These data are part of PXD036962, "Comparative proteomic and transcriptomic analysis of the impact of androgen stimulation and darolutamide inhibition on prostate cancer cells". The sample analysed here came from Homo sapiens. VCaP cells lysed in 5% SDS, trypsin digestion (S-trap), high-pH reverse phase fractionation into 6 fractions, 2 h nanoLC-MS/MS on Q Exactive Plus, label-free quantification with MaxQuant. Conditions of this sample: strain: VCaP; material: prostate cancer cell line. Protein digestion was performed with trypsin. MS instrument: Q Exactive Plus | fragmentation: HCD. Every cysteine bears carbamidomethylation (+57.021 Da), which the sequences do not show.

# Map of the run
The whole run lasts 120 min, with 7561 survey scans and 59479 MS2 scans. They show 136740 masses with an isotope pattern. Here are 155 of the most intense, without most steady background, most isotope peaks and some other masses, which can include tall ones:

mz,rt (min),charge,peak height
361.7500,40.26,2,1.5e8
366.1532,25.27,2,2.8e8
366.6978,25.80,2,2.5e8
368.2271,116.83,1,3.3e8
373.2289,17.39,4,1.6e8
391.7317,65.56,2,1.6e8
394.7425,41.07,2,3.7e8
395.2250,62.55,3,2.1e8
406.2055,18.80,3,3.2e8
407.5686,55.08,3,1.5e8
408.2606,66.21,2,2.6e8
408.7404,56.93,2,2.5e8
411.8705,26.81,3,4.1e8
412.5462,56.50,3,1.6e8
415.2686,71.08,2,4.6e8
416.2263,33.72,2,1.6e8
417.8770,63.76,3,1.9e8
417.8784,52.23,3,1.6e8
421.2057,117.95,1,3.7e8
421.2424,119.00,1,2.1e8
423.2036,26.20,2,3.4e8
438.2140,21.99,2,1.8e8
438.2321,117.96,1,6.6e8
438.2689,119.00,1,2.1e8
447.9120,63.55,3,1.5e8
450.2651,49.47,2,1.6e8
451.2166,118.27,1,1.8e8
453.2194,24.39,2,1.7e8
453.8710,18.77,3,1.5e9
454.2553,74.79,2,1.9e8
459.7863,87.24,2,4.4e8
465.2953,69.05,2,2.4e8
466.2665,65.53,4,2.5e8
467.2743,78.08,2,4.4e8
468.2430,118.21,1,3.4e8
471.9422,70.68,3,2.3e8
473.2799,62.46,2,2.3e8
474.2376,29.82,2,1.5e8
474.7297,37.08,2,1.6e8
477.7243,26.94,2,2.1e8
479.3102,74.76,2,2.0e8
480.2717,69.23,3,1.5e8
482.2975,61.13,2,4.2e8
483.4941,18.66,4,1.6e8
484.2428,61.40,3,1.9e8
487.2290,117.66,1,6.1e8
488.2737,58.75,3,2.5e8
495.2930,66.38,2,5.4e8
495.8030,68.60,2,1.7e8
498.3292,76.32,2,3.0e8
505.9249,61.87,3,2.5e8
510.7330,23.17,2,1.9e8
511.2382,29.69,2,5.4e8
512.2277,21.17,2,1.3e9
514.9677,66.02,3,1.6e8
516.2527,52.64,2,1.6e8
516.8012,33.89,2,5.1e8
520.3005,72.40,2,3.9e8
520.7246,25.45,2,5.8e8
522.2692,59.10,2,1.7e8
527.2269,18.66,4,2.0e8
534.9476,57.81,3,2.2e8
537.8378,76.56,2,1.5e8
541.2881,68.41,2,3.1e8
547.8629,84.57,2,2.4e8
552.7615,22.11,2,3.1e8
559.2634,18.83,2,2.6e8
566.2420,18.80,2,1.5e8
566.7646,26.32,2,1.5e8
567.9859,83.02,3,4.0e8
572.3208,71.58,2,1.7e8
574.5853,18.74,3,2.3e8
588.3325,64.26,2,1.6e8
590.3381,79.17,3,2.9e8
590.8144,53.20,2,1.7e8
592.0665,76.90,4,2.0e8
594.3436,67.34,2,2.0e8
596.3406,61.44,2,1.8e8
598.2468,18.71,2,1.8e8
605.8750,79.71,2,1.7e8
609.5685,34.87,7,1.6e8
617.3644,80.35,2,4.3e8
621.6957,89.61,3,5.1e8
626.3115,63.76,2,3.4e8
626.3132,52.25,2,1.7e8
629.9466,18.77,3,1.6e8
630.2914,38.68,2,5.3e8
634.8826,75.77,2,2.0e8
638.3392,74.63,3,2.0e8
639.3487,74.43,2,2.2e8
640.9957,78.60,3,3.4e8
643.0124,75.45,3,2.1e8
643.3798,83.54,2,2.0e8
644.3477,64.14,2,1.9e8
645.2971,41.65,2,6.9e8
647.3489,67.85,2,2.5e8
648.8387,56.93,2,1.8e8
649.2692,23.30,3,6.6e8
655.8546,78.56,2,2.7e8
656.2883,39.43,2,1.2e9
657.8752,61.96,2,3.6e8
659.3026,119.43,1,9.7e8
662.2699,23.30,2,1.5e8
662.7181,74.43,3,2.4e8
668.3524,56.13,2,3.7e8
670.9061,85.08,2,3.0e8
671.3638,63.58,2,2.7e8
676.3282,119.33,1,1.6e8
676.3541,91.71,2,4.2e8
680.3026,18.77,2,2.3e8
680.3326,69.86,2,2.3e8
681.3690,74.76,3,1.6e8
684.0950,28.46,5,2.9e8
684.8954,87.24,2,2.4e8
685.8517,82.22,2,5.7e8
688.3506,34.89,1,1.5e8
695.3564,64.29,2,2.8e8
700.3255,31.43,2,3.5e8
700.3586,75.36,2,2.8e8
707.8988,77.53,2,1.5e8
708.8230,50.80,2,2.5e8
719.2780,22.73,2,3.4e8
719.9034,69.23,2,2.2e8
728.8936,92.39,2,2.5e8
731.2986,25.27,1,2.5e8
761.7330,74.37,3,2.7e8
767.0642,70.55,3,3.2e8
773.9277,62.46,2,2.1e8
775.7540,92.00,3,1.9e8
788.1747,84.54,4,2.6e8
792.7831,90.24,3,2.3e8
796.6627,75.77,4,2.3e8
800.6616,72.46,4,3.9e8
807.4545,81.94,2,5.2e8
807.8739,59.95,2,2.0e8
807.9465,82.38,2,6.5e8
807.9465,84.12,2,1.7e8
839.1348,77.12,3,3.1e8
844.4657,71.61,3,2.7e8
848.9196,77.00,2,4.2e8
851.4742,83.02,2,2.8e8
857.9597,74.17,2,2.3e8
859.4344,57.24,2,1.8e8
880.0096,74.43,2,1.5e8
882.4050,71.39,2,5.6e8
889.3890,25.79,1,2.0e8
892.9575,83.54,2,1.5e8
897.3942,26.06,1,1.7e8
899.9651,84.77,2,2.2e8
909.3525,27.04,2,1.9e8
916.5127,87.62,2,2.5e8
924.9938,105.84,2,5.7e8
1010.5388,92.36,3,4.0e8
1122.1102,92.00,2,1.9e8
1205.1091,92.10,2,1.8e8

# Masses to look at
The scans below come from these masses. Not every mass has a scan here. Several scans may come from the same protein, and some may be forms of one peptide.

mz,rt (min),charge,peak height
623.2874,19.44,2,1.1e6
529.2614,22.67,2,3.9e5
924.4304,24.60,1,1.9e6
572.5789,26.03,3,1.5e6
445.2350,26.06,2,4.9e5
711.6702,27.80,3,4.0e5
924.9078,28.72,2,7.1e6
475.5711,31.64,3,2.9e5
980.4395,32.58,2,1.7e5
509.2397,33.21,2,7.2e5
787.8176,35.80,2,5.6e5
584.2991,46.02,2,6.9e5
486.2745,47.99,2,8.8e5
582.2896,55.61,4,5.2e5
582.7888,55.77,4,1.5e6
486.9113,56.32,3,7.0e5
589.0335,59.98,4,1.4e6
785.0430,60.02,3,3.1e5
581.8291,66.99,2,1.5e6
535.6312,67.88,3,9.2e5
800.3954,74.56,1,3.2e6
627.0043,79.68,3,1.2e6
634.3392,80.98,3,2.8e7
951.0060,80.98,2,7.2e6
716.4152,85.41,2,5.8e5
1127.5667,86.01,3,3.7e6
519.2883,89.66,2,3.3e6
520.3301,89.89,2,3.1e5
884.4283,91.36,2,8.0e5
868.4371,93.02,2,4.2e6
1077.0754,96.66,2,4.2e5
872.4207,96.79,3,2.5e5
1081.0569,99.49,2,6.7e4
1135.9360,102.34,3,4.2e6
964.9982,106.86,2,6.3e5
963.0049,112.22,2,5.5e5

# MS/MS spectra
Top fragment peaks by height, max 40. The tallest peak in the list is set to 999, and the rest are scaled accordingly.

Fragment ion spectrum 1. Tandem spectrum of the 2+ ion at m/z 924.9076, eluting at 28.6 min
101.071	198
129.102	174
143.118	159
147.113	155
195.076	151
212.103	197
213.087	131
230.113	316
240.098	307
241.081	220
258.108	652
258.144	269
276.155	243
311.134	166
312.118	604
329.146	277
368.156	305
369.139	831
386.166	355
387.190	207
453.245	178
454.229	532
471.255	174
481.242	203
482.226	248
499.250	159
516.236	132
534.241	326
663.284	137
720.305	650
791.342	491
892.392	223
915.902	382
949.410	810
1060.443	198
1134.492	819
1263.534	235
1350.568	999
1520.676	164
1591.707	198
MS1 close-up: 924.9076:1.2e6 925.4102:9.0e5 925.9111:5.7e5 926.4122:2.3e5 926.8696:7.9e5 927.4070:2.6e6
Marked peaks: a1+ = 101.071, y1-H2O+ = 129.102, y1+ = 147.113, a2+ = 230.113, b2-H2O+ = 240.098, b2-NH3+ = 241.081, b2+ = 258.108, y2-H2O+ = 258.144, y2+ = 276.155, b3-H2O+ = 311.134, b3-NH3+ = 312.118, b3+ = 329.146, b4-H2O+ = 368.156, b4-NH3+ = 369.139, b4+ = 386.166, y3-H2O+ = 387.190, a5+ = 471.255, b5-H2O+ = 481.242, b5-NH3+ = 482.226, b5+ = 499.250, y4+ = 534.241, y5+ = 663.284, y6+ = 720.305, y7+ = 791.342, y8+ = 892.392, p-H2O++ = 915.902, y9+ = 949.410, y10-NH3+ = 1060.443, y11+ = 1134.492, y12+ = 1263.534, y13+ = 1350.568, y15+ = 1520.676, y16+ = 1591.707
Proposed sequence: QEAGISEGQGTAGEEEEK
Estimated confidence: very high
Source protein: Density-regulated protein (DENR, O43583)

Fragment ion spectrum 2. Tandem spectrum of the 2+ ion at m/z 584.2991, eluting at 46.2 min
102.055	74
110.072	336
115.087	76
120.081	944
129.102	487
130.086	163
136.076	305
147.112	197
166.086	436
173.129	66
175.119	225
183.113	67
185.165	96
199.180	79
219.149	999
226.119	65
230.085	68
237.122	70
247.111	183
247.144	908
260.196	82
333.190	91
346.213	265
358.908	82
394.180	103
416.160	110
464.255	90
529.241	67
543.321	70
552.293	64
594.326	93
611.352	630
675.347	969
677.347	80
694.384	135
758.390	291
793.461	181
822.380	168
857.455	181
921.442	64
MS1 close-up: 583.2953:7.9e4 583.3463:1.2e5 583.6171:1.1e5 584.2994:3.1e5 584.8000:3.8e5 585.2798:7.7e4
Marked peaks: imm(F) = 120.081, y1-H2O+ = 129.102, y1-NH3+ = 130.086, y1+ = 147.112, a2+ = 219.149, int(VM(ox)) = 247.111, b2+ = 247.144, y2+ = 260.196, b3+ = 346.213, int(FVM(ox)) = 394.180, int(M(ox)PNG) = 416.160, y4+ = 464.255, int(PNGM(ox)L) = 529.241, y6-CH4SO+ = 611.352, y6+ = 675.347, y7-CH4SO+ = 758.390, y7+ = 822.380, y8-CH4SO+ = 857.455, y8+ = 921.442
Proposed sequence: VFVM(ox)PNGM(ox)LK
Estimated confidence: very high
Source protein: Proteasome activator complex subunit 3 (PSME3, P61289)

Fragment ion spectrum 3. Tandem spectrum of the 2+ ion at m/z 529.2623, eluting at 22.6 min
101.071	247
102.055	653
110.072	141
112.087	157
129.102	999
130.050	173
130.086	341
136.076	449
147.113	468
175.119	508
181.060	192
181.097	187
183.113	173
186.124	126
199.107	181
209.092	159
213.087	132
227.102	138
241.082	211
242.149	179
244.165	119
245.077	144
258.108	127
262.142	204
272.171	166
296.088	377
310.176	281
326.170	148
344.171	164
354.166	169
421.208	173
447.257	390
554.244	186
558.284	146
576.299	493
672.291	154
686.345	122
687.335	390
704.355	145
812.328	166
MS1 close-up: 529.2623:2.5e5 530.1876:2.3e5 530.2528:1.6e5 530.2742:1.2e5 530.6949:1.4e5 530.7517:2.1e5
Marked peaks: imm(Q) = 101.071, imm(E) = 102.055, y1-H2O+ = 129.102, y1-NH3+ = 130.086, y1+ = 147.113, a2+ = 213.087, b2+ = 241.082, y2+ = 262.142, a3+ = 326.170, y6-NH3++ = 344.171, b3+ = 354.166, y4+ = 447.257, y5-H2O+ = 558.284, y5+ = 576.299, y6-H2O+ = 686.345, y6-NH3+ = 687.335, y6+ = 704.355
Proposed sequence: (pyro)-QEIQEGKDK
Estimated confidence: very high
Source protein: AT-rich interactive domain-containing protein 5B (ARID5B, Q14865)

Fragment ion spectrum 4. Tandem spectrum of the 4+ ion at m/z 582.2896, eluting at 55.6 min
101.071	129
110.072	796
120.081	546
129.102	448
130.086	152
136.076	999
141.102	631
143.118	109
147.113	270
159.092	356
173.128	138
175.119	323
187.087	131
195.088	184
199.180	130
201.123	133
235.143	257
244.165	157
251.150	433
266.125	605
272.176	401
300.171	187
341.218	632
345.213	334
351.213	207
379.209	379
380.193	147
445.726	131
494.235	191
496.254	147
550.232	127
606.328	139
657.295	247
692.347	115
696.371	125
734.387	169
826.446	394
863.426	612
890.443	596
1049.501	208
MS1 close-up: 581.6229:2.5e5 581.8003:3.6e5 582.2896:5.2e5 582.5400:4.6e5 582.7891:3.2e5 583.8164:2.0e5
Marked peaks: imm(H) = 110.072, imm(F) = 120.081, y1-H2O+ = 129.102, y1-NH3+ = 130.086, imm(Y) = 136.076, y1+ = 147.113, int(SI-CO) = 173.128, int(GH) = 195.088, int(SI) = 201.123, y2+ = 244.165, b2+ = 251.150, int(AGH) = 266.125, y3+ = 341.218, int(IAGH) = 379.209, b3+ = 380.193, y8++ = 445.726, b4+ = 494.235, int(PTGFM(ox)) = 550.232, b5+ = 657.295, y6+ = 692.347, y8-CH4SO+ = 826.446, y8+ = 890.443
Proposed sequence: LHENYNSSIAGHIPTGFM(ox)PPK
Estimated confidence: high
Source protein: Sulfate transporter (SLC26A2, P50443)

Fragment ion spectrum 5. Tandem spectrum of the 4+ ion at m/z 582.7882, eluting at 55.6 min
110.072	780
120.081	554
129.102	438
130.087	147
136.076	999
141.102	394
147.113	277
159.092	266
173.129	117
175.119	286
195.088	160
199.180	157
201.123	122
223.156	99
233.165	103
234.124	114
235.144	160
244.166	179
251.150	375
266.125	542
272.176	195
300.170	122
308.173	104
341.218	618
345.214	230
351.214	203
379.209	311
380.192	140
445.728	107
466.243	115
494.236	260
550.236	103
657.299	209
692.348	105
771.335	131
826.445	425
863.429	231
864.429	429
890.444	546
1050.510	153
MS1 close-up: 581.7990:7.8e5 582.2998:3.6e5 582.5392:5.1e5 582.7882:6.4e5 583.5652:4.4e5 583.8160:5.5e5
Marked peaks: imm(H) = 110.072, imm(F) = 120.081, y1-H2O+ = 129.102, y1-NH3+ = 130.087, imm(Y) = 136.076, y1+ = 147.113, int(SI-CO) = 173.129, int(GH) = 195.088, int(SI) = 201.123, a2+ = 223.156, y2+ = 244.166, b2+ = 251.150, int(AGH) = 266.125, int(GHI) = 308.173, y3+ = 341.218, int(IAGH) = 379.209, b3+ = 380.192, y8++ = 445.728, a4+ = 466.243, b4+ = 494.236, int(PTGFM(ox)) = 550.236, b5+ = 657.299, y6+ = 692.348, b6+ = 771.335, y8-CH4SO+ = 826.445, y8+ = 890.444
Proposed sequence: LHENYNSSIAGHIPTGFM(ox)PPK at M+2
Estimated confidence: very high
Source protein: Sulfate transporter (SLC26A2, P50443)

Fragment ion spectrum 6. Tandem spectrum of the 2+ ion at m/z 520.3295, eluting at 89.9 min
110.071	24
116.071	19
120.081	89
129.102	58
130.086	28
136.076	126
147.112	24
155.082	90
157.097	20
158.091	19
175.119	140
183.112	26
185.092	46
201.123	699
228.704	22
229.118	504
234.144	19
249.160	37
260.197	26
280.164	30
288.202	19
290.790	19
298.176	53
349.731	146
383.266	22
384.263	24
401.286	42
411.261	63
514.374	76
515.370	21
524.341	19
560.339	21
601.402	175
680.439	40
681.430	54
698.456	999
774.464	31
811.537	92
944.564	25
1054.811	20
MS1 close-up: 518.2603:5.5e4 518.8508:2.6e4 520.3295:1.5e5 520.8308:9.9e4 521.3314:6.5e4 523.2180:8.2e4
Marked peaks: int(PS-CO) = 157.097, y1-NH3+ = 158.091, y1+ = 175.119, int(PS) = 185.092, a2+ = 201.123, b2+ = 229.118, int(LPS-H2O) = 280.164, y2+ = 288.202, int(LPS) = 298.176, y6++ = 349.731, y3-NH3+ = 384.263, y3+ = 401.286, int(LLPS) = 411.261, y4+ = 514.374, int(PSLLL) = 524.341, y5+ = 601.402, y6-H2O+ = 680.439, y6-NH3+ = 681.430, y6+ = 698.456, y7+ = 811.537
Proposed sequence: DLLPSLLLR
Estimated confidence: very high
Source protein: Intermembrane lipid transfer protein VPS13B (VPS13B, Q7Z7G8)

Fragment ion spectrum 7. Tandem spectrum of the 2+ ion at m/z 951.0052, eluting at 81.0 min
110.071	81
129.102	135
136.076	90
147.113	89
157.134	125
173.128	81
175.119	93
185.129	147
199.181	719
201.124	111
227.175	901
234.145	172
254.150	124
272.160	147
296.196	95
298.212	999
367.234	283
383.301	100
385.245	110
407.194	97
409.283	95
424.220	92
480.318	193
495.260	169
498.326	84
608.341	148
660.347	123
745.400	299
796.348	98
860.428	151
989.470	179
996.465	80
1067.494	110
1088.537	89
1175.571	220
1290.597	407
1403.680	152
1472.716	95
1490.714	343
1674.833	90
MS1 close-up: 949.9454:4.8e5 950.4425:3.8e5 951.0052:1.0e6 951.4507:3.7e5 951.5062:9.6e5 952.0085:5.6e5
Marked peaks: imm(H) = 110.071, y1-H2O+ = 129.102, y1+ = 147.113, int(IA-CO) = 157.134, int(LS-CO) = 173.128, int(IA) = 185.129, a2+ = 199.181, int(LS) = 201.124, b2+ = 227.175, y2+ = 234.145, int(ALS-H2O) = 254.150, int(ALS) = 272.160, b3+ = 298.212, int(IALS) = 385.245, y3-NH3+ = 407.194, y3+ = 424.220, b5-H2O+ = 480.318, y4+ = 495.260, b5+ = 498.326, y5+ = 608.341, y6+ = 745.400, y7+ = 860.428, y8+ = 989.470, y9+ = 1088.537, y10+ = 1175.571, y11+ = 1290.597, y12+ = 1403.680, y13-H2O+ = 1472.716, y13+ = 1490.714, y15+ = 1674.833
Proposed sequence: LIALSIDSVEDHLAW(kyn)SK
Estimated confidence: high
Source protein: Peroxiredoxin-6 (PRDX6, P30041)

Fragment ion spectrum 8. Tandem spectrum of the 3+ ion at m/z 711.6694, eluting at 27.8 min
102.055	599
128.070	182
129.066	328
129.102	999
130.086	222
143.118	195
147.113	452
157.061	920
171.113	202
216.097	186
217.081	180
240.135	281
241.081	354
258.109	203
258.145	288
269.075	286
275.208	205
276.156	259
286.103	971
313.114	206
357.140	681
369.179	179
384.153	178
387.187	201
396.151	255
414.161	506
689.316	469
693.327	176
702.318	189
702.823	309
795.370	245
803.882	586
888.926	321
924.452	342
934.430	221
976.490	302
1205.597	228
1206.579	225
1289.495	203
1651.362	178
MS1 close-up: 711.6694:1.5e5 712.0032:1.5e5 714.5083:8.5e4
Marked peaks: imm(E) = 102.055, a1+ = 129.066, y1-H2O+ = 129.102, y1-NH3+ = 130.086, int(GI-CO) = 143.118, y1+ = 147.113, b1+ = 157.061, int(GI) = 171.113, int(SE) = 217.081, int(EK-H2O) = 240.135, a2+ = 258.109, int(EK) = 258.145, b2-NH3+ = 269.075, y2+ = 275.208, b2+ = 286.103, b3+ = 357.140, int(EEK-H2O) = 369.179, int(EEK) = 387.187, b4-H2O+ = 396.151, b4+ = 414.161, y15-NH3++ = 795.370, y15++ = 803.882, y17++ = 888.926, y18++ = 924.452, y8+ = 976.490, y11+ = 1205.597
Proposed sequence: (fo)-QEAGISEGQGTAGEEEEKKK
Estimated confidence: low
Source protein: Density-regulated protein (DENR, O43583), if the peptide is right

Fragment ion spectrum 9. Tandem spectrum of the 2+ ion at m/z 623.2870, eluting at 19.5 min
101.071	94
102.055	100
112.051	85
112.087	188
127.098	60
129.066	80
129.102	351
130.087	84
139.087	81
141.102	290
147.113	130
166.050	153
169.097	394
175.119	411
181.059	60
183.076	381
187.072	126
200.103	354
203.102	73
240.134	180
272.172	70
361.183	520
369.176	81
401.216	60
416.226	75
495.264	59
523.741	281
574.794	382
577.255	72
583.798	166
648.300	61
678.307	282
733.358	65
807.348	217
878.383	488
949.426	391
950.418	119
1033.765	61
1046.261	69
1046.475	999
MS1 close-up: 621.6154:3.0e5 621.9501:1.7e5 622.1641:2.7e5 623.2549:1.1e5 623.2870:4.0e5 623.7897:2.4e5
Marked peaks: imm(Q) = 101.071, imm(E) = 102.055, imm(R-NH3) = 112.087, int(PA-CO) = 141.102, int(PA) = 169.097, y1+ = 175.119, b2-NH3+ = 183.076, int(GE) = 187.072, b2+ = 200.103, int(TT) = 203.102, int(PAA) = 240.134, y3+ = 361.183, int(PAAE) = 369.176, y10++ = 523.741, y5+ = 577.255, y6+ = 678.307, y7+ = 807.348, y8+ = 878.383, y9+ = 949.426, y10+ = 1046.475
Proposed sequence: AQPAAETTDGER
Estimated confidence: very high
Source protein: Unconventional myosin-IXb (MYO9B, Q13459)

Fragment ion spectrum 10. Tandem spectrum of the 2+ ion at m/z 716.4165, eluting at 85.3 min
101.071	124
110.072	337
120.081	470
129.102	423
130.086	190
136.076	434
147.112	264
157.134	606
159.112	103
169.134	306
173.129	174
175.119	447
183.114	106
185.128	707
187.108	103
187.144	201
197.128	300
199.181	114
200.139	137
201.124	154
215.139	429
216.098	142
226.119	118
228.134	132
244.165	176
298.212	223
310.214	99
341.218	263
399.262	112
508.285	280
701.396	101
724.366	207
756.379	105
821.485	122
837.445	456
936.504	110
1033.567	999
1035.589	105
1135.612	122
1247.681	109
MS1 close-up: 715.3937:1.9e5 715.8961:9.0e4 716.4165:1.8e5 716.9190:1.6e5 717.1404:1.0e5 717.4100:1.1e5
Marked peaks: imm(F) = 120.081, a2+ = 157.134, int(SV-CO) = 159.112, int(PV-CO) = 169.134, y1+ = 175.119, b2+ = 185.128, int(SV) = 187.108, int(LT-CO) = 187.144, int(PV) = 197.128, int(LT) = 215.139, b3+ = 298.212, int(PVL) = 310.214, b4+ = 399.262, y4+ = 508.285, y6+ = 724.366, y7+ = 837.445, y8+ = 936.504, y9+ = 1033.567, y11+ = 1247.681
Proposed sequence: AILTPVLTDFSVR
Estimated confidence: very high
Source protein: Intermembrane lipid transfer protein VPS13B (VPS13B, Q7Z7G8)

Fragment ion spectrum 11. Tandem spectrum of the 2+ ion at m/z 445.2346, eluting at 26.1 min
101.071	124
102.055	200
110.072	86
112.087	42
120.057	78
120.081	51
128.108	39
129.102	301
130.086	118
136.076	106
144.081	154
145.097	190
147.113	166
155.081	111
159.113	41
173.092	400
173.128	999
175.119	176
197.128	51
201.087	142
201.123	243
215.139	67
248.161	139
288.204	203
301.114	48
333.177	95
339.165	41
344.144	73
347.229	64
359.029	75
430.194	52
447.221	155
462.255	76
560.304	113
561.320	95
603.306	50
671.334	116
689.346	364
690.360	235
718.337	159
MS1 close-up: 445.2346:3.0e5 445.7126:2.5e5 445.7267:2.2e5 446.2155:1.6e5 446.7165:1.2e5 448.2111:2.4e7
Marked peaks: imm(E) = 102.055, y1-H2O+ = 129.102, y1-NH3+ = 130.086, y1+ = 147.113, a2+ = 173.128, b2+ = 201.123, int(NGE) = 301.114, y3+ = 333.177, y4-NH3+ = 430.194, y4+ = 447.221, y5+ = 560.304, y6-H2O+ = 671.334, y6+ = 689.346
Proposed sequence: TVEINGEK
Estimated confidence: very high
Source protein: Ras-related protein Rab-35 (RAB35, Q15286) (or a close relative)

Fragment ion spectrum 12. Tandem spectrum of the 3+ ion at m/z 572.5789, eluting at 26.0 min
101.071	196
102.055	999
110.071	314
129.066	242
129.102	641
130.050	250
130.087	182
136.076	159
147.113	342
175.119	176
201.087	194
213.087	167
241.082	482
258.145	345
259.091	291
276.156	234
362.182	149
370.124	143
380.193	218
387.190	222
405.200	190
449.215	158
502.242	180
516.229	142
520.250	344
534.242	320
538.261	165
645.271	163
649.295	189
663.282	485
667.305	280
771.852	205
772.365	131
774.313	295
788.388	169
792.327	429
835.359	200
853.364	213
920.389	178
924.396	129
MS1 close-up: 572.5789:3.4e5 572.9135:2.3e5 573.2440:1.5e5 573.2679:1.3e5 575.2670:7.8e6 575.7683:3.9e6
Marked peaks: int(GA-CO) = 101.071, a1+ = 102.055, imm(H) = 110.071, int(GA) = 129.066, y1-H2O+ = 129.102, y1-NH3+ = 130.087, y1+ = 147.113, int(AE) = 201.087, int(EE-H2O) = 241.082, y2-H2O+ = 258.145, int(EE) = 259.091, y2+ = 276.156, b3-H2O+ = 362.182, b3+ = 380.193, y3-H2O+ = 387.190, y3+ = 405.200, b4-H2O+ = 449.215, y4-H2O+ = 516.229, b5-H2O+ = 520.250, y4+ = 534.242, b5+ = 538.261, y5-H2O+ = 645.271, b6-H2O+ = 649.295, y5+ = 663.282, b6+ = 667.305, y6-H2O+ = 774.313, y6+ = 792.327, b8-H2O+ = 835.359, b8+ = 853.364, y8+ = 920.389, b9+ = 924.396
Proposed sequence: ELHSAEEGAEEEEEK
Estimated confidence: very high
Source protein: Dystrobrevin beta (DTNB, O60941)

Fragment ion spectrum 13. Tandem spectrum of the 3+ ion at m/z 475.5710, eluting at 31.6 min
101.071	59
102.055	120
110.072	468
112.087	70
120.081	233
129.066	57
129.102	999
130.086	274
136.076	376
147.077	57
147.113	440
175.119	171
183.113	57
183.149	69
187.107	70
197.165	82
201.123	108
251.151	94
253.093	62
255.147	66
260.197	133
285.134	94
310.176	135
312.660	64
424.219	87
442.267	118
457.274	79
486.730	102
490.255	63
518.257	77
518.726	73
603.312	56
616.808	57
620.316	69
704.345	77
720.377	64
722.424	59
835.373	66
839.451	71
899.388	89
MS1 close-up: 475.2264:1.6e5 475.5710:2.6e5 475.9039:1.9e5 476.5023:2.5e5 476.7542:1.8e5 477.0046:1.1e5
Marked peaks: imm(H) = 110.072, imm(F) = 120.081, y1-H2O+ = 129.102, y1-NH3+ = 130.086, imm(Y) = 136.076, y2-NH3++ = 147.077, y1+ = 147.113, int(HD) = 253.093, b4-NH3++ = 255.147, int(FH) = 285.134, y2+ = 310.176, b5-NH3++ = 312.660, y3+ = 424.219, y8-CH4SO++ = 486.730, y8++ = 518.726, y7+ = 899.388
Proposed sequence: KLFHDM(ox)NVNYK
Estimated confidence: very high
Source protein: Glutaredoxin-2, mitochondrial (GLRX2, Q9NS18)

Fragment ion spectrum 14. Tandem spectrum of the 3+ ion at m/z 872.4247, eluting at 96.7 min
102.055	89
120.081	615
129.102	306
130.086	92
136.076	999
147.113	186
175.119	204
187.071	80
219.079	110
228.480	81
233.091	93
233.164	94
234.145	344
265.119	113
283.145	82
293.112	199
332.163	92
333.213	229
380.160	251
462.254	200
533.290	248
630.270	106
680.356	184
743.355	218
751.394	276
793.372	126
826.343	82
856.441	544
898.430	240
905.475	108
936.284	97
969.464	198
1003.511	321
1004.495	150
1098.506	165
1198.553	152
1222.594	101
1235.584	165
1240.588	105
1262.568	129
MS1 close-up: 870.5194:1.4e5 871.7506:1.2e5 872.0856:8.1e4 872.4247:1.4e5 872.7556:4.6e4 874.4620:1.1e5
Marked peaks: imm(E) = 102.055, imm(F) = 120.081, y1-H2O+ = 129.102, y1-NH3+ = 130.086, imm(Y) = 136.076, y1+ = 147.113, int(AM(ox)) = 219.079, y2+ = 234.145, int(YE-CO) = 265.119, int(YE) = 293.112, y3+ = 333.213, y4+ = 462.254, y5+ = 533.290, b5+ = 630.270, y6+ = 680.356, b6+ = 743.355, y7+ = 751.394, b7+ = 856.441, y8+ = 898.430, y9-CH4SO+ = 905.475, y9+ = 969.464, b8+ = 1003.511, y10+ = 1098.506, b10-H2O+ = 1235.584
Proposed sequence: KEEENLLFYSVYEAM(ox)AFAEVSK at M+2
Estimated confidence: very high
Source protein: Sulfate transporter (SLC26A2, P50443)

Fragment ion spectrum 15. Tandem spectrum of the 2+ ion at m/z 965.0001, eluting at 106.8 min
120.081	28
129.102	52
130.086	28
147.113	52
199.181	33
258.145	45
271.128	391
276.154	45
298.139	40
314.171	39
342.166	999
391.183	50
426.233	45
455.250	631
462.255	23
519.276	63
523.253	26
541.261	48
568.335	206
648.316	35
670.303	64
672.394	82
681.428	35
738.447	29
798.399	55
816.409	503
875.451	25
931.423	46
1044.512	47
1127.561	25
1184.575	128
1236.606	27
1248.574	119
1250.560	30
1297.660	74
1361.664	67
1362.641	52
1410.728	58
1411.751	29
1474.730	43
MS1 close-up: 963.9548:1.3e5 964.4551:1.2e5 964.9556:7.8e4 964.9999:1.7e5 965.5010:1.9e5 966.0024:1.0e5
Marked peaks: y1-H2O+ = 129.102, y1-NH3+ = 130.086, y1+ = 147.113, y2-H2O+ = 258.145, b2+ = 271.128, y2+ = 276.154, int(PAE) = 298.139, a3+ = 314.171, b3+ = 342.166, y3+ = 391.183, int(PAEK) = 426.233, b4+ = 455.250, y4+ = 519.276, int(PAEKD) = 541.261, b5+ = 568.335, y5+ = 648.316, int(PAEKDE) = 670.303, b6+ = 681.428, b7+ = 738.447, y7-H2O+ = 798.399, y7+ = 816.409, y8+ = 931.423, y9+ = 1044.512, y10-CH4SO+ = 1127.561, y11-CH4SO+ = 1184.575, y11+ = 1248.574, y12-CH4SO+ = 1297.660, y12+ = 1361.664, b13+ = 1410.728, y13+ = 1474.730
Proposed sequence: (fo)-ELAILLGM(ox)LDPAEKDEK
Estimated confidence: high
Source protein: Peroxiredoxin-6 (PRDX6, P30041)

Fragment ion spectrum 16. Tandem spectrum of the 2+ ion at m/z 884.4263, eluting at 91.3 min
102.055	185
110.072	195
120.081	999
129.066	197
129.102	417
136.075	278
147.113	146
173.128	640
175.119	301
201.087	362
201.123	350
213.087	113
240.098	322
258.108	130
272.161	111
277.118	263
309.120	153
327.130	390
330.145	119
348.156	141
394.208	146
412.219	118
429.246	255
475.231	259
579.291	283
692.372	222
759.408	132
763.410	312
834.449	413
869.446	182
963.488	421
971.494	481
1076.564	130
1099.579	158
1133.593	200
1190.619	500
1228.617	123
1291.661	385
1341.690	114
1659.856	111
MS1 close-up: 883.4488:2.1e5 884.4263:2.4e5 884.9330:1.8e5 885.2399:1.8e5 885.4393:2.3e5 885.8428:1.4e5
Marked peaks: a1+ = 102.055, imm(F) = 120.081, int(LS-CO) = 173.128, y1+ = 175.119, b2+ = 201.087, int(LS) = 201.123, int(ALS) = 272.161, int(FE) = 277.118, b3-H2O+ = 330.145, b3+ = 348.156, y3-NH3+ = 475.231, y4+ = 579.291, y5+ = 692.372, y6+ = 763.410, y7+ = 834.449, y8+ = 963.488, y9+ = 1076.564, y10+ = 1133.593, y11+ = 1190.619, y12+ = 1291.661
Proposed sequence: EAFETGGLEAALSW(diox)VR
Estimated confidence: high
Source protein: Immunity-related GTPase family Q protein (IRGQ, Q8WZA9)

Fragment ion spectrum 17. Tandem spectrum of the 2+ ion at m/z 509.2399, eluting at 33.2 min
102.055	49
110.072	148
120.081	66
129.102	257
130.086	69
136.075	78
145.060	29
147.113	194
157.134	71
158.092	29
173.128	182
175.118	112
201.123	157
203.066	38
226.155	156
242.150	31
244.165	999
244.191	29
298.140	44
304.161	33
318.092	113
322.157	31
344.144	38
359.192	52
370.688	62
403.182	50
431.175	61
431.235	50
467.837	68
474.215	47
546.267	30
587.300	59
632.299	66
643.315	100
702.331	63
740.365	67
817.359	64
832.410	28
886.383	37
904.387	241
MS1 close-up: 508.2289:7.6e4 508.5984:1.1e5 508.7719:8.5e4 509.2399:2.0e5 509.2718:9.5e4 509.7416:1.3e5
Marked peaks: y1-H2O+ = 129.102, y1-NH3+ = 130.086, y1+ = 147.113, a2+ = 173.128, b2+ = 201.123, int(SD) = 203.066, y2-H2O+ = 226.155, y2+ = 244.165, b3-H2O+ = 298.140, int(SDD) = 318.092, int(DDI) = 344.144, y3+ = 359.192, a4+ = 403.182, b4+ = 431.175, y4+ = 474.215, y5+ = 587.300, y6+ = 702.331, y7+ = 817.359, y8-H2O+ = 886.383, y8+ = 904.387
Proposed sequence: ISDDIDDPK
Estimated confidence: very high
Source protein: Protein IMPACT (IMPACT, Q9P2X3)

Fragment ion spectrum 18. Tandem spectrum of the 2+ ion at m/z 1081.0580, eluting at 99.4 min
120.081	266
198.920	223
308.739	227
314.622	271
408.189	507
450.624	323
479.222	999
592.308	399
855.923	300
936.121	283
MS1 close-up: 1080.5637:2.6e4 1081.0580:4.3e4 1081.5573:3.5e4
Marked peaks: none
Proposed sequence: no confident match

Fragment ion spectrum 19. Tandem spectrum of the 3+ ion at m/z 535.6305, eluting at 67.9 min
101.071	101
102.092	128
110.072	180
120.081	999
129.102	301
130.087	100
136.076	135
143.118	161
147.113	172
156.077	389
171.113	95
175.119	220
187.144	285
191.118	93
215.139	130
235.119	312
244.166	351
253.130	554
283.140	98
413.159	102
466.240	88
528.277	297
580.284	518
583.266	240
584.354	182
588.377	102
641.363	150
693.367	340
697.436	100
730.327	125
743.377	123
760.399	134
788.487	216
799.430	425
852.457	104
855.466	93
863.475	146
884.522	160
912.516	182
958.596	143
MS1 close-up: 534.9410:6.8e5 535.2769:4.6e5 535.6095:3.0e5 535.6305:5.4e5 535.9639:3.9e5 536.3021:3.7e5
Marked peaks: imm(Q) = 101.071, imm(Y) = 136.076, y1+ = 175.119, b3-H2O++ = 191.118, y3+ = 466.240, b4+ = 528.277, y4+ = 580.284, b5+ = 641.363, y5+ = 693.367, b7+ = 799.430, y7+ = 863.475, a8+ = 884.522, b8+ = 912.516
Proposed sequence: RIEELTGLLNQYR
Estimated confidence: very high
Source protein: Liprin-beta-2 (PPFIBP2, Q8ND30)

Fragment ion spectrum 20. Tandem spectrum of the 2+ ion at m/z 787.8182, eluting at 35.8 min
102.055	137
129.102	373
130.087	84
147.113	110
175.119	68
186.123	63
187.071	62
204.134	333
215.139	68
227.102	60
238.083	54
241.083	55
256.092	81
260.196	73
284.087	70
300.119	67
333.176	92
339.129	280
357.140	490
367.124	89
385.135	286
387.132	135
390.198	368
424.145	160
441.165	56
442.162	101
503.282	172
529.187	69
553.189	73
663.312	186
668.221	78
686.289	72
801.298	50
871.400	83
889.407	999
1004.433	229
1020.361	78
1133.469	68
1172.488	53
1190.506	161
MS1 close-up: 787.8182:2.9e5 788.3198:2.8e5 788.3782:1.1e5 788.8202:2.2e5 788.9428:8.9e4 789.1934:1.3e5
Marked peaks: imm(E) = 102.055, y1-H2O+ = 129.102, y1-NH3+ = 130.087, y1+ = 147.113, y2-H2O+ = 186.123, int(GE) = 187.071, y2+ = 204.134, int(PE) = 227.102, b3-H2O+ = 238.083, b3+ = 256.092, int(D(-h2o)GE) = 284.087, y3+ = 333.176, a4+ = 357.140, b4-H2O+ = 367.124, b4+ = 385.135, int(PEC) = 387.132, y4+ = 390.198, b5-H2O+ = 424.145, y5+ = 503.282, b6-H2O+ = 553.189, y6+ = 663.312, b7-H2O+ = 668.221, y8-H2O+ = 871.400, y8+ = 889.407, y9+ = 1004.433, y10+ = 1133.469, y11-H2O+ = 1172.488, y11+ = 1190.506
Proposed sequence: TD(-h2o)GEGEDPECLGEGK
Estimated confidence: moderate
Also possible: T(-h2o)DGEGEDPECLGEGK [very low]
Source protein: Immunity-related GTPase family Q protein (IRGQ, Q8WZA9)

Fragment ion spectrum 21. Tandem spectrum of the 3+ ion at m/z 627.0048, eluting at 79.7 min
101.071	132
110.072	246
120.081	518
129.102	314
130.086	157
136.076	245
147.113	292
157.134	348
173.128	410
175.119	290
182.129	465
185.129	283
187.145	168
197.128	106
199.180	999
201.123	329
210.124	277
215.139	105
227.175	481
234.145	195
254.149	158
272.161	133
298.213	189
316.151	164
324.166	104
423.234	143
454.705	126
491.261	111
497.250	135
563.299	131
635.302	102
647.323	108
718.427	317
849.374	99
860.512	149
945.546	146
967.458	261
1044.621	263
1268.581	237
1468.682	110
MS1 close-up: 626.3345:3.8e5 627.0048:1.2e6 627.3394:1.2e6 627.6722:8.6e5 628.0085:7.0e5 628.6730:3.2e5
Against scan 7, this peptide measures about 22.00 Da lighter. Shared peaks include that scan's b2+, b3+, y1+ and y2+. Shifted by that mass: that scan's y8+ to 967.458, y11+ to 1268.581.
Marked peaks: imm(H) = 110.072, y1-H2O+ = 129.102, y1-NH3+ = 130.086, y1+ = 147.113, a2+ = 199.180, b2+ = 227.175, y2+ = 234.145, int(ALS-H2O) = 254.149, int(ALS) = 272.161, b3+ = 298.213, int(SID) = 316.151, y4+ = 491.261, y8+ = 967.458, y11+ = 1268.581
Proposed sequence: LIALSIDSVED(-h2o)HLAWSK
Estimated confidence: low
Also possible: LIALSID(-h2o)SVEDHLAWSK [very low]; LIALSIDSVE(-h2o)DHLAWSK [very low]; LIALSIDS(-h2o)VEDHLAWSK [very low]
Source protein: Peroxiredoxin-6 (PRDX6, P30041)

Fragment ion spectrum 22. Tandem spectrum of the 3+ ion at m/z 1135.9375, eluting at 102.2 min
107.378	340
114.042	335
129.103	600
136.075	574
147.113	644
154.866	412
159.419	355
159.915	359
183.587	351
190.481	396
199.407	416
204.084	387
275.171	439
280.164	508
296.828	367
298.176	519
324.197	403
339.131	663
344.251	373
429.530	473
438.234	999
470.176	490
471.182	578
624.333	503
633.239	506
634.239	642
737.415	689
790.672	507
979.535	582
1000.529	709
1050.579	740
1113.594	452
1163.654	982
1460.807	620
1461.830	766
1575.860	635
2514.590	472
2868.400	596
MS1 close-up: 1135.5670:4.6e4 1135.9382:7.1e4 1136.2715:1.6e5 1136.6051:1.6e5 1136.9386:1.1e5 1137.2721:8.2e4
Marked peaks: y1-H2O+ = 129.103, imm(Y) = 136.075, y1+ = 147.113, y2+ = 275.171, int(PSI-H2O) = 280.164, int(PSI) = 298.176, y3+ = 438.234, y5+ = 624.333, y6+ = 737.415, y8+ = 979.535, b9+ = 1000.529, y9+ = 1050.579, b10+ = 1113.594, y10+ = 1163.654, y13+ = 1460.807, y14+ = 1575.860
Proposed sequence: KIITSEAQELGDTTTLEDPSIIAEILSVYQK
Estimated confidence: high
Source protein: Acetyl-coenzyme A synthetase 2-like, mitochondrial (ACSS1, Q9NUB1)

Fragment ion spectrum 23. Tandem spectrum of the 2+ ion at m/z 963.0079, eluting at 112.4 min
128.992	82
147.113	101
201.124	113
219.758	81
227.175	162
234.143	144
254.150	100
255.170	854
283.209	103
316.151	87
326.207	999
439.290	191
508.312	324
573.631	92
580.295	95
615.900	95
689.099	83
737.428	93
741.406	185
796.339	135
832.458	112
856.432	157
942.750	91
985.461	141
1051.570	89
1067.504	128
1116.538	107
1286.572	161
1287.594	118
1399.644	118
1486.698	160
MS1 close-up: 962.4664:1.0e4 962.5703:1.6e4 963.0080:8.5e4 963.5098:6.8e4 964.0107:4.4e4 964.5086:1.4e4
Marked peaks: y1+ = 147.113, int(LS) = 201.124, a2+ = 227.175, y2+ = 234.143, b2+ = 255.170, int(SID) = 316.151, b3+ = 326.207, b4+ = 439.290, b5-H2O+ = 508.312, y6+ = 741.406, y7+ = 856.432, y8+ = 985.461, b10-H2O+ = 1051.570, y9-NH3+ = 1067.504, y13+ = 1486.698
Proposed sequence: (fo)-LIALSIDSVEDHLAWSK
Estimated confidence: high
Source protein: Peroxiredoxin-6 (PRDX6, P30041)

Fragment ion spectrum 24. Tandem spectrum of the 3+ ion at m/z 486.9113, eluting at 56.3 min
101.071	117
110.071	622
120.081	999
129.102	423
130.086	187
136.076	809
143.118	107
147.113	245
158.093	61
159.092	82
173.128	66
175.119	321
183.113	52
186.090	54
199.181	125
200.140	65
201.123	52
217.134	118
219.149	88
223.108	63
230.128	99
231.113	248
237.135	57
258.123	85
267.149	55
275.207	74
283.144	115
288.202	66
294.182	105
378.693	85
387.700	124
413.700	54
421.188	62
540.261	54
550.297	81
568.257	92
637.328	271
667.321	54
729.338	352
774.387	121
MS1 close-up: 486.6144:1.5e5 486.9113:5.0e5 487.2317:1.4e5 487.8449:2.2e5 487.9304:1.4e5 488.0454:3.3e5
Marked peaks: a1+ = 101.071, imm(H) = 110.071, imm(F) = 120.081, y1-H2O+ = 129.102, y1-NH3+ = 130.086, imm(Y) = 136.076, y1+ = 147.113, int(VH) = 237.135, b2-H2O+ = 258.123, y2+ = 294.182, y7-H2O++ = 378.693, y7++ = 387.700, b3-H2O+ = 421.188, y5+ = 550.297, b4-H2O+ = 568.257, y6+ = 637.328, b5-H2O+ = 667.321, y7+ = 774.387
Proposed sequence: QFYFVHSAGQFK
Estimated confidence: high
Source protein: Ankyrin repeat domain-containing protein 27 (ANKRD27, Q96NW4)

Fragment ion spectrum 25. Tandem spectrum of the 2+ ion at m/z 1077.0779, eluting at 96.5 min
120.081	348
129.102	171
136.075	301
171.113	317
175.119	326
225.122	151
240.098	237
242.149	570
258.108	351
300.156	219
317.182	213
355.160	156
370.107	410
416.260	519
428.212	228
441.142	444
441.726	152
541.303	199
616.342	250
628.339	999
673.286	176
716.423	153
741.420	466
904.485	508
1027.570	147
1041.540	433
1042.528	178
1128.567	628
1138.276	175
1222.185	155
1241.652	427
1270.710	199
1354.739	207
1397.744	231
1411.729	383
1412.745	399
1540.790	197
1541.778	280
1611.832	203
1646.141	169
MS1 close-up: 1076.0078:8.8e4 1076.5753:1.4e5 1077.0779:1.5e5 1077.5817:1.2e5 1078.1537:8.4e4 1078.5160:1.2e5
Marked peaks: imm(Y) = 136.075, b2+ = 171.113, y1+ = 175.119, int(EQ-H2O) = 240.098, int(QL) = 242.149, int(EQ) = 258.108, b3+ = 300.156, y3+ = 416.260, b4+ = 428.212, b5+ = 541.303, y5+ = 628.339, y6+ = 741.420, y7+ = 904.485, y8+ = 1041.540, y9+ = 1128.567, y10+ = 1241.652, y11+ = 1354.739, b13+ = 1411.729, y13+ = 1540.790, y14+ = 1611.832
Proposed sequence: AVEQLAEGLLSHYLPDLQR at M+1
Estimated confidence: very high
Source protein: Biogenesis of lysosome-related organelles complex 1 subunit 6 (BLOC1S6, Q9UL45)

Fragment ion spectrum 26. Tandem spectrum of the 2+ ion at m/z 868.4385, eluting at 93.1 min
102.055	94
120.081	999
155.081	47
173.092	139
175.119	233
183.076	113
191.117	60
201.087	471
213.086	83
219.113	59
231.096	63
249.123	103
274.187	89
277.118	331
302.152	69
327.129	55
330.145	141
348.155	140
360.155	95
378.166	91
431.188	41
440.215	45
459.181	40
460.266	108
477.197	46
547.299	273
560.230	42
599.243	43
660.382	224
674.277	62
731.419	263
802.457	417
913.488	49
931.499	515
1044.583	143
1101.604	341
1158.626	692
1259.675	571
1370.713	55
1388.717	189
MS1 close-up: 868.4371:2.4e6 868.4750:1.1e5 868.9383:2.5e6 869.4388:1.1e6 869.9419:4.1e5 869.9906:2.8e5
Against scan 16, this peptide measures about 31.98 Da lighter. Shared peaks include scan 16's b2+, b3+ and y1+. Shifted by that mass: scan 16's y5+ to 660.382, y6+ to 731.419, y7+ to 802.457, y8+ to 931.499, y9+ to 1044.583.
Marked peaks: a1+ = 102.055, imm(F) = 120.081, a2+ = 173.092, y1+ = 175.119, b2-H2O+ = 183.076, int(AF-CO) = 191.117, b2+ = 201.087, int(ET-H2O) = 213.086, int(AF) = 219.113, int(ET) = 231.096, int(FE-CO) = 249.123, y2+ = 274.187, int(FE) = 277.118, b3-H2O+ = 330.145, b3+ = 348.155, int(FET-H2O) = 360.155, int(FET) = 378.166, y3+ = 460.266, b4+ = 477.197, y4+ = 547.299, b5-H2O+ = 560.230, y5+ = 660.382, b7-H2O+ = 674.277, y6+ = 731.419, y7+ = 802.457, y8-H2O+ = 913.488, y8+ = 931.499, y9+ = 1044.583, y10+ = 1101.604, y11+ = 1158.626, y12+ = 1259.675, y13-H2O+ = 1370.713, y13+ = 1388.717
Proposed sequence: EAFETGGLEAALSWVR
Estimated confidence: very high
Source protein: Immunity-related GTPase family Q protein (IRGQ, Q8WZA9)

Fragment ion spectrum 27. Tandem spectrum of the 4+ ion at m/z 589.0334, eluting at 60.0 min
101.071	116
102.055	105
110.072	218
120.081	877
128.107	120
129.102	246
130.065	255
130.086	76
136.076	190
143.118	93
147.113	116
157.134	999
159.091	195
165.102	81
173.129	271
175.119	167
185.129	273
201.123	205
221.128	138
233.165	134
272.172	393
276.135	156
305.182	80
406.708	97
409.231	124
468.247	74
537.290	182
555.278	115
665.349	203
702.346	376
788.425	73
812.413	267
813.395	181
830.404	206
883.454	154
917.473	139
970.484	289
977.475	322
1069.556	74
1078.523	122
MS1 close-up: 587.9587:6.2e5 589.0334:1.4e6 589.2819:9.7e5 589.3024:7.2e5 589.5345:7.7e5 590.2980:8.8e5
Marked peaks: imm(Q) = 101.071, imm(E) = 102.055, imm(H) = 110.072, imm(F) = 120.081, a2+ = 157.134, imm(W) = 159.091, y1+ = 175.119, b2+ = 185.129, y2+ = 272.172, int(FQ) = 276.135, y6++ = 406.708, y3+ = 409.231, y4+ = 537.290, y5+ = 665.349, y6+ = 812.413, y7+ = 883.454, y8+ = 970.484, y9+ = 1069.556
Proposed sequence: AIEEGVNHM(ox)WTVSAFQQHPR
Estimated confidence: very high
Source protein: Glucosamine-6-phosphate deaminase 1 (GNPDA1, P46926) (or a close relative)
Likely co-fragmented peptide: VTFQFSYGTK, charge 2, m/z 589.30; its peaks: y1+ = 147.113, b2+ = 201.123, y3+ = 305.182, y4+ = 468.247, y5+ = 555.278, y6+ = 702.346, y7+ = 830.404, y8+ = 977.475, y9+ = 1078.523

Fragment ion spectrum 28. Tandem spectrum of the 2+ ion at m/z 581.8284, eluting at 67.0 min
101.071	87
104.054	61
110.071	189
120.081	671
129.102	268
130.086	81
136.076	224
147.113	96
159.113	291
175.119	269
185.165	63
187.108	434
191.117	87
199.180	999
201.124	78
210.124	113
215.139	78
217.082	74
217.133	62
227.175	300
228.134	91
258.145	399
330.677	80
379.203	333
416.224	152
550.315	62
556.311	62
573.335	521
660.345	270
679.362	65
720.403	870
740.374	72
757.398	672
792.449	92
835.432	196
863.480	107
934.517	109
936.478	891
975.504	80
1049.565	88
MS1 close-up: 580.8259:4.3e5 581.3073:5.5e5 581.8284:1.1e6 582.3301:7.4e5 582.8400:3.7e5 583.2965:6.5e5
Marked peaks: imm(F) = 120.081, y1+ = 175.119, a2+ = 199.180, int(SL) = 201.124, int(IT) = 215.139, int(TD) = 217.082, b2+ = 227.175, y5-NH3+ = 556.311, y5+ = 573.335, y6+ = 720.403, y7+ = 835.432, y8+ = 936.478, y9+ = 1049.565
Proposed sequence: IITDFPSLTR
Estimated confidence: very high
Source protein: MANSC domain-containing protein 1 (MANSC1, Q9H8J5)
Likely co-fragmented peptide: SVAFPPFPSGR, charge 2, m/z 581.31; its peaks: b2+ = 187.108, b3+ = 258.145, y4+ = 416.224, y6+ = 660.345, y7+ = 757.398, y9+ = 975.504

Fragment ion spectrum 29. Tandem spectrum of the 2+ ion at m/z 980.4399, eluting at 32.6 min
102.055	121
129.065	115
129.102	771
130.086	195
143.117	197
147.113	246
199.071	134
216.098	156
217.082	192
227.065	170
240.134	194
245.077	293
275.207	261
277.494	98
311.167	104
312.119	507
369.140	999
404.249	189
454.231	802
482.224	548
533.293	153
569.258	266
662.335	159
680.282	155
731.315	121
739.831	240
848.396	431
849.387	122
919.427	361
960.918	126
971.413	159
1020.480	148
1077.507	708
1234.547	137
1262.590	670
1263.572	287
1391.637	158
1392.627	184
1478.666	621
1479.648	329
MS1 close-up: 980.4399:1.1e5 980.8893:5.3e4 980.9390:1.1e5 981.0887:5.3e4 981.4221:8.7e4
Marked peaks: imm(E) = 102.055, int(AG) = 129.065, y1-H2O+ = 129.102, y1-NH3+ = 130.086, y1+ = 147.113, int(SE-H2O) = 199.071, int(SE) = 217.082, y2+ = 275.207, b3+ = 312.119, b4+ = 369.140, y3+ = 404.249, a5+ = 454.231, b5+ = 482.224, y4+ = 533.293, b6+ = 569.258, y5+ = 662.335, b7-H2O+ = 680.282, y14-NH3++ = 731.315, y14++ = 739.831, y7+ = 848.396, y8+ = 919.427, y9+ = 1020.480, y10+ = 1077.507, y12+ = 1262.590, y13+ = 1391.637, y14+ = 1478.666
Proposed sequence: (pyro)-QEAGISEGQGTAGEEEEKK
Estimated confidence: very high
Source protein: Density-regulated protein (DENR, O43583)

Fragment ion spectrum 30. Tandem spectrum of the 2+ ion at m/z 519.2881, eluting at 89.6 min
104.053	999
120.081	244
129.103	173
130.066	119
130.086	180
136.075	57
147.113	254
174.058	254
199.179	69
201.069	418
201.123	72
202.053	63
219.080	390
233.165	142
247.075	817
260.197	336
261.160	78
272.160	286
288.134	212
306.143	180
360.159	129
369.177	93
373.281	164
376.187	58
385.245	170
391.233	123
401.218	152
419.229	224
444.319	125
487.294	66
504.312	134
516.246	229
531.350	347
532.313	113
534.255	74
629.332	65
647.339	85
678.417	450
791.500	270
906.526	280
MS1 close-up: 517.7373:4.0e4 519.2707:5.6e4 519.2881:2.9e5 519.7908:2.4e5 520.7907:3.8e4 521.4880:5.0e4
Marked peaks: imm(M) = 104.053, imm(F) = 120.081, y1-H2O+ = 129.103, y1-NH3+ = 130.086, y1+ = 147.113, a2+ = 219.080, int(LF-CO) = 233.165, b2+ = 247.075, y2+ = 260.197, int(LF) = 261.160, int(SAL) = 272.160, int(FSA-H2O) = 288.134, int(FSA) = 306.143, b3+ = 360.159, y3+ = 373.281, int(DLF) = 376.187, int(SALI) = 385.245, int(LFSA) = 419.229, y4+ = 444.319, y5+ = 531.350, y6+ = 678.417, y7+ = 791.500, y8+ = 906.526
Proposed sequence: MDLFSALIK
Estimated confidence: very high
Source protein: (E3-independent) E2 ubiquitin-conjugating enzyme (UBE2O, Q9C0C9)

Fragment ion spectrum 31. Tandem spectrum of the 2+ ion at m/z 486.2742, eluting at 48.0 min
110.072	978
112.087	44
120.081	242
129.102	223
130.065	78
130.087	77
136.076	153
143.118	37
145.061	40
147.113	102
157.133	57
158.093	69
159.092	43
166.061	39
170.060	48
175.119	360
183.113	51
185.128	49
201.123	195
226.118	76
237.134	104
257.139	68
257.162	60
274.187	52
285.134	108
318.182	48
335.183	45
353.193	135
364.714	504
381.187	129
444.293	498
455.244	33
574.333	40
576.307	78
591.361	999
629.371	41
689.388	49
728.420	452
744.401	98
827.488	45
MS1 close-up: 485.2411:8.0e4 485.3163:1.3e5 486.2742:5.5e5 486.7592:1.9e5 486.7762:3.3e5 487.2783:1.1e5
Marked peaks: imm(H) = 110.072, imm(R-NH3) = 112.087, imm(F) = 120.081, b2+ = 145.061, y1-NH3+ = 158.093, y1+ = 175.119, b3-H2O+ = 226.118, int(VH) = 237.134, int(HF-CO) = 257.139, y2-NH3+ = 257.162, y2+ = 274.187, int(HF) = 285.134, int(FGL) = 318.182, a4+ = 353.193, y6++ = 364.714, b4+ = 381.187, y4+ = 444.293, y5-NH3+ = 574.333, y5+ = 591.361, y6+ = 728.420, y7+ = 827.488
Proposed sequence: GSVHFGLVR
Estimated confidence: very high
Source protein: (E3-independent) E2 ubiquitin-conjugating enzyme (UBE2O, Q9C0C9)

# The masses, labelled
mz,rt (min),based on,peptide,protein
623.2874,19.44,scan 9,AQPAAETTDGER,MYO9B
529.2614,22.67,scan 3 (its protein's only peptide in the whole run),(pyro)-QEIQEGKDK,ARID5B (rests on one peptide)
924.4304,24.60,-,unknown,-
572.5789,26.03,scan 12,ELHSAEEGAEEEEEK,DTNB
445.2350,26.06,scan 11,TVEINGEK,RAB35 (or a close relative)
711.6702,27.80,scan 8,(fo)-QEAGISEGQGTAGEEEEKKK (only a guess),"DENR, if the peptide is right"
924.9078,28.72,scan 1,QEAGISEGQGTAGEEEEK,DENR
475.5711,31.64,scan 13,KLFHDM(ox)NVNYK,GLRX2
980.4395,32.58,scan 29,(pyro)-QEAGISEGQGTAGEEEEKK,DENR
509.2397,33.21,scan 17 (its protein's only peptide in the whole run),ISDDIDDPK,IMPACT (rests on one peptide)
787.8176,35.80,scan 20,TD(-h2o)GEGEDPECLGEGK (site uncertain),IRGQ
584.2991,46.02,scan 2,VFVM(ox)PNGM(ox)LK,PSME3
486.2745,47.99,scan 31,GSVHFGLVR,UBE2O
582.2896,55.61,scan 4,LHENYNSSIAGHIPTGFM(ox)PPK,SLC26A2
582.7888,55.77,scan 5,LHENYNSSIAGHIPTGFM(ox)PPK at M+2,SLC26A2
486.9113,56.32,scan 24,QFYFVHSAGQFK,ANKRD27
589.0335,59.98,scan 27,AIEEGVNHM(ox)WTVSAFQQHPR,GNPDA1 (or a close relative)
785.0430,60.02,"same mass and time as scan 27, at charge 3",AIEEGVNHM(ox)WTVSAFQQHPR,GNPDA1 (or a close relative)
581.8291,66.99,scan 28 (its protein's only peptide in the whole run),IITDFPSLTR,MANSC1 (rests on one peptide)
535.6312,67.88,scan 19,RIEELTGLLNQYR,PPFIBP2
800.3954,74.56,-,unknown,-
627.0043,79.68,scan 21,LIALSIDSVED(-h2o)HLAWSK (site uncertain),PRDX6
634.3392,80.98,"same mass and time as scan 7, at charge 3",LIALSIDSVEDHLAW(kyn)SK,PRDX6
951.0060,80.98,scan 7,LIALSIDSVEDHLAW(kyn)SK,PRDX6
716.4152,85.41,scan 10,AILTPVLTDFSVR,VPS13B
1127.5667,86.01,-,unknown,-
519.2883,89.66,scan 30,MDLFSALIK,UBE2O
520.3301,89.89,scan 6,DLLPSLLLR,VPS13B
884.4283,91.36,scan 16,EAFETGGLEAALSW(diox)VR,IRGQ
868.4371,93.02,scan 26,EAFETGGLEAALSWVR,IRGQ
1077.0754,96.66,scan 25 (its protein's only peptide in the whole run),AVEQLAEGLLSHYLPDLQR at M+1,BLOC1S6 (rests on one peptide)
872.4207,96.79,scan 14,KEEENLLFYSVYEAM(ox)AFAEVSK at M+2,SLC26A2
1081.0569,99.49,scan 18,unknown,-
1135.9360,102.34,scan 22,KIITSEAQELGDTTTLEDPSIIAEILSVYQK,ACSS1
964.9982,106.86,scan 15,(fo)-ELAILLGM(ox)LDPAEKDEK,PRDX6
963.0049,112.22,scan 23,(fo)-LIALSIDSVEDHLAWSK,PRDX6

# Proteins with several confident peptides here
- Scans 1 and 29: 2 peptides of Density-regulated protein (DENR, O43583). These scans cover residues 76-94 of its 198 residues. Scan 8 may belong here too.
- Scans 4, 5 and 14: 2 peptides of Sulfate transporter (SLC26A2, P50443). These scans cover residues 352-372 and 702-723 of its 739 residues.
- Scans 6 and 10: 2 peptides of Intermembrane lipid transfer protein VPS13B (VPS13B, Q7Z7G8). These scans cover residues 1684-1696 and 3308-3316 of its 4022 residues.
- Scans 7, 15, 21 and 23: 2 peptides of Peroxiredoxin-6 (PRDX6, P30041). These scans cover residues 68-84 and 109-125 of its 224 residues.
- Scans 16, 20 and 26: 2 peptides of Immunity-related GTPase family Q protein (IRGQ, Q8WZA9). These scans cover residues 199-214 and 331-345 of its 623 residues.
- Scans 30 and 31: 2 peptides of (E3-independent) E2 ubiquitin-conjugating enzyme (UBE2O, Q9C0C9). These scans cover residues 72-80 and 982-990 of its 1292 residues.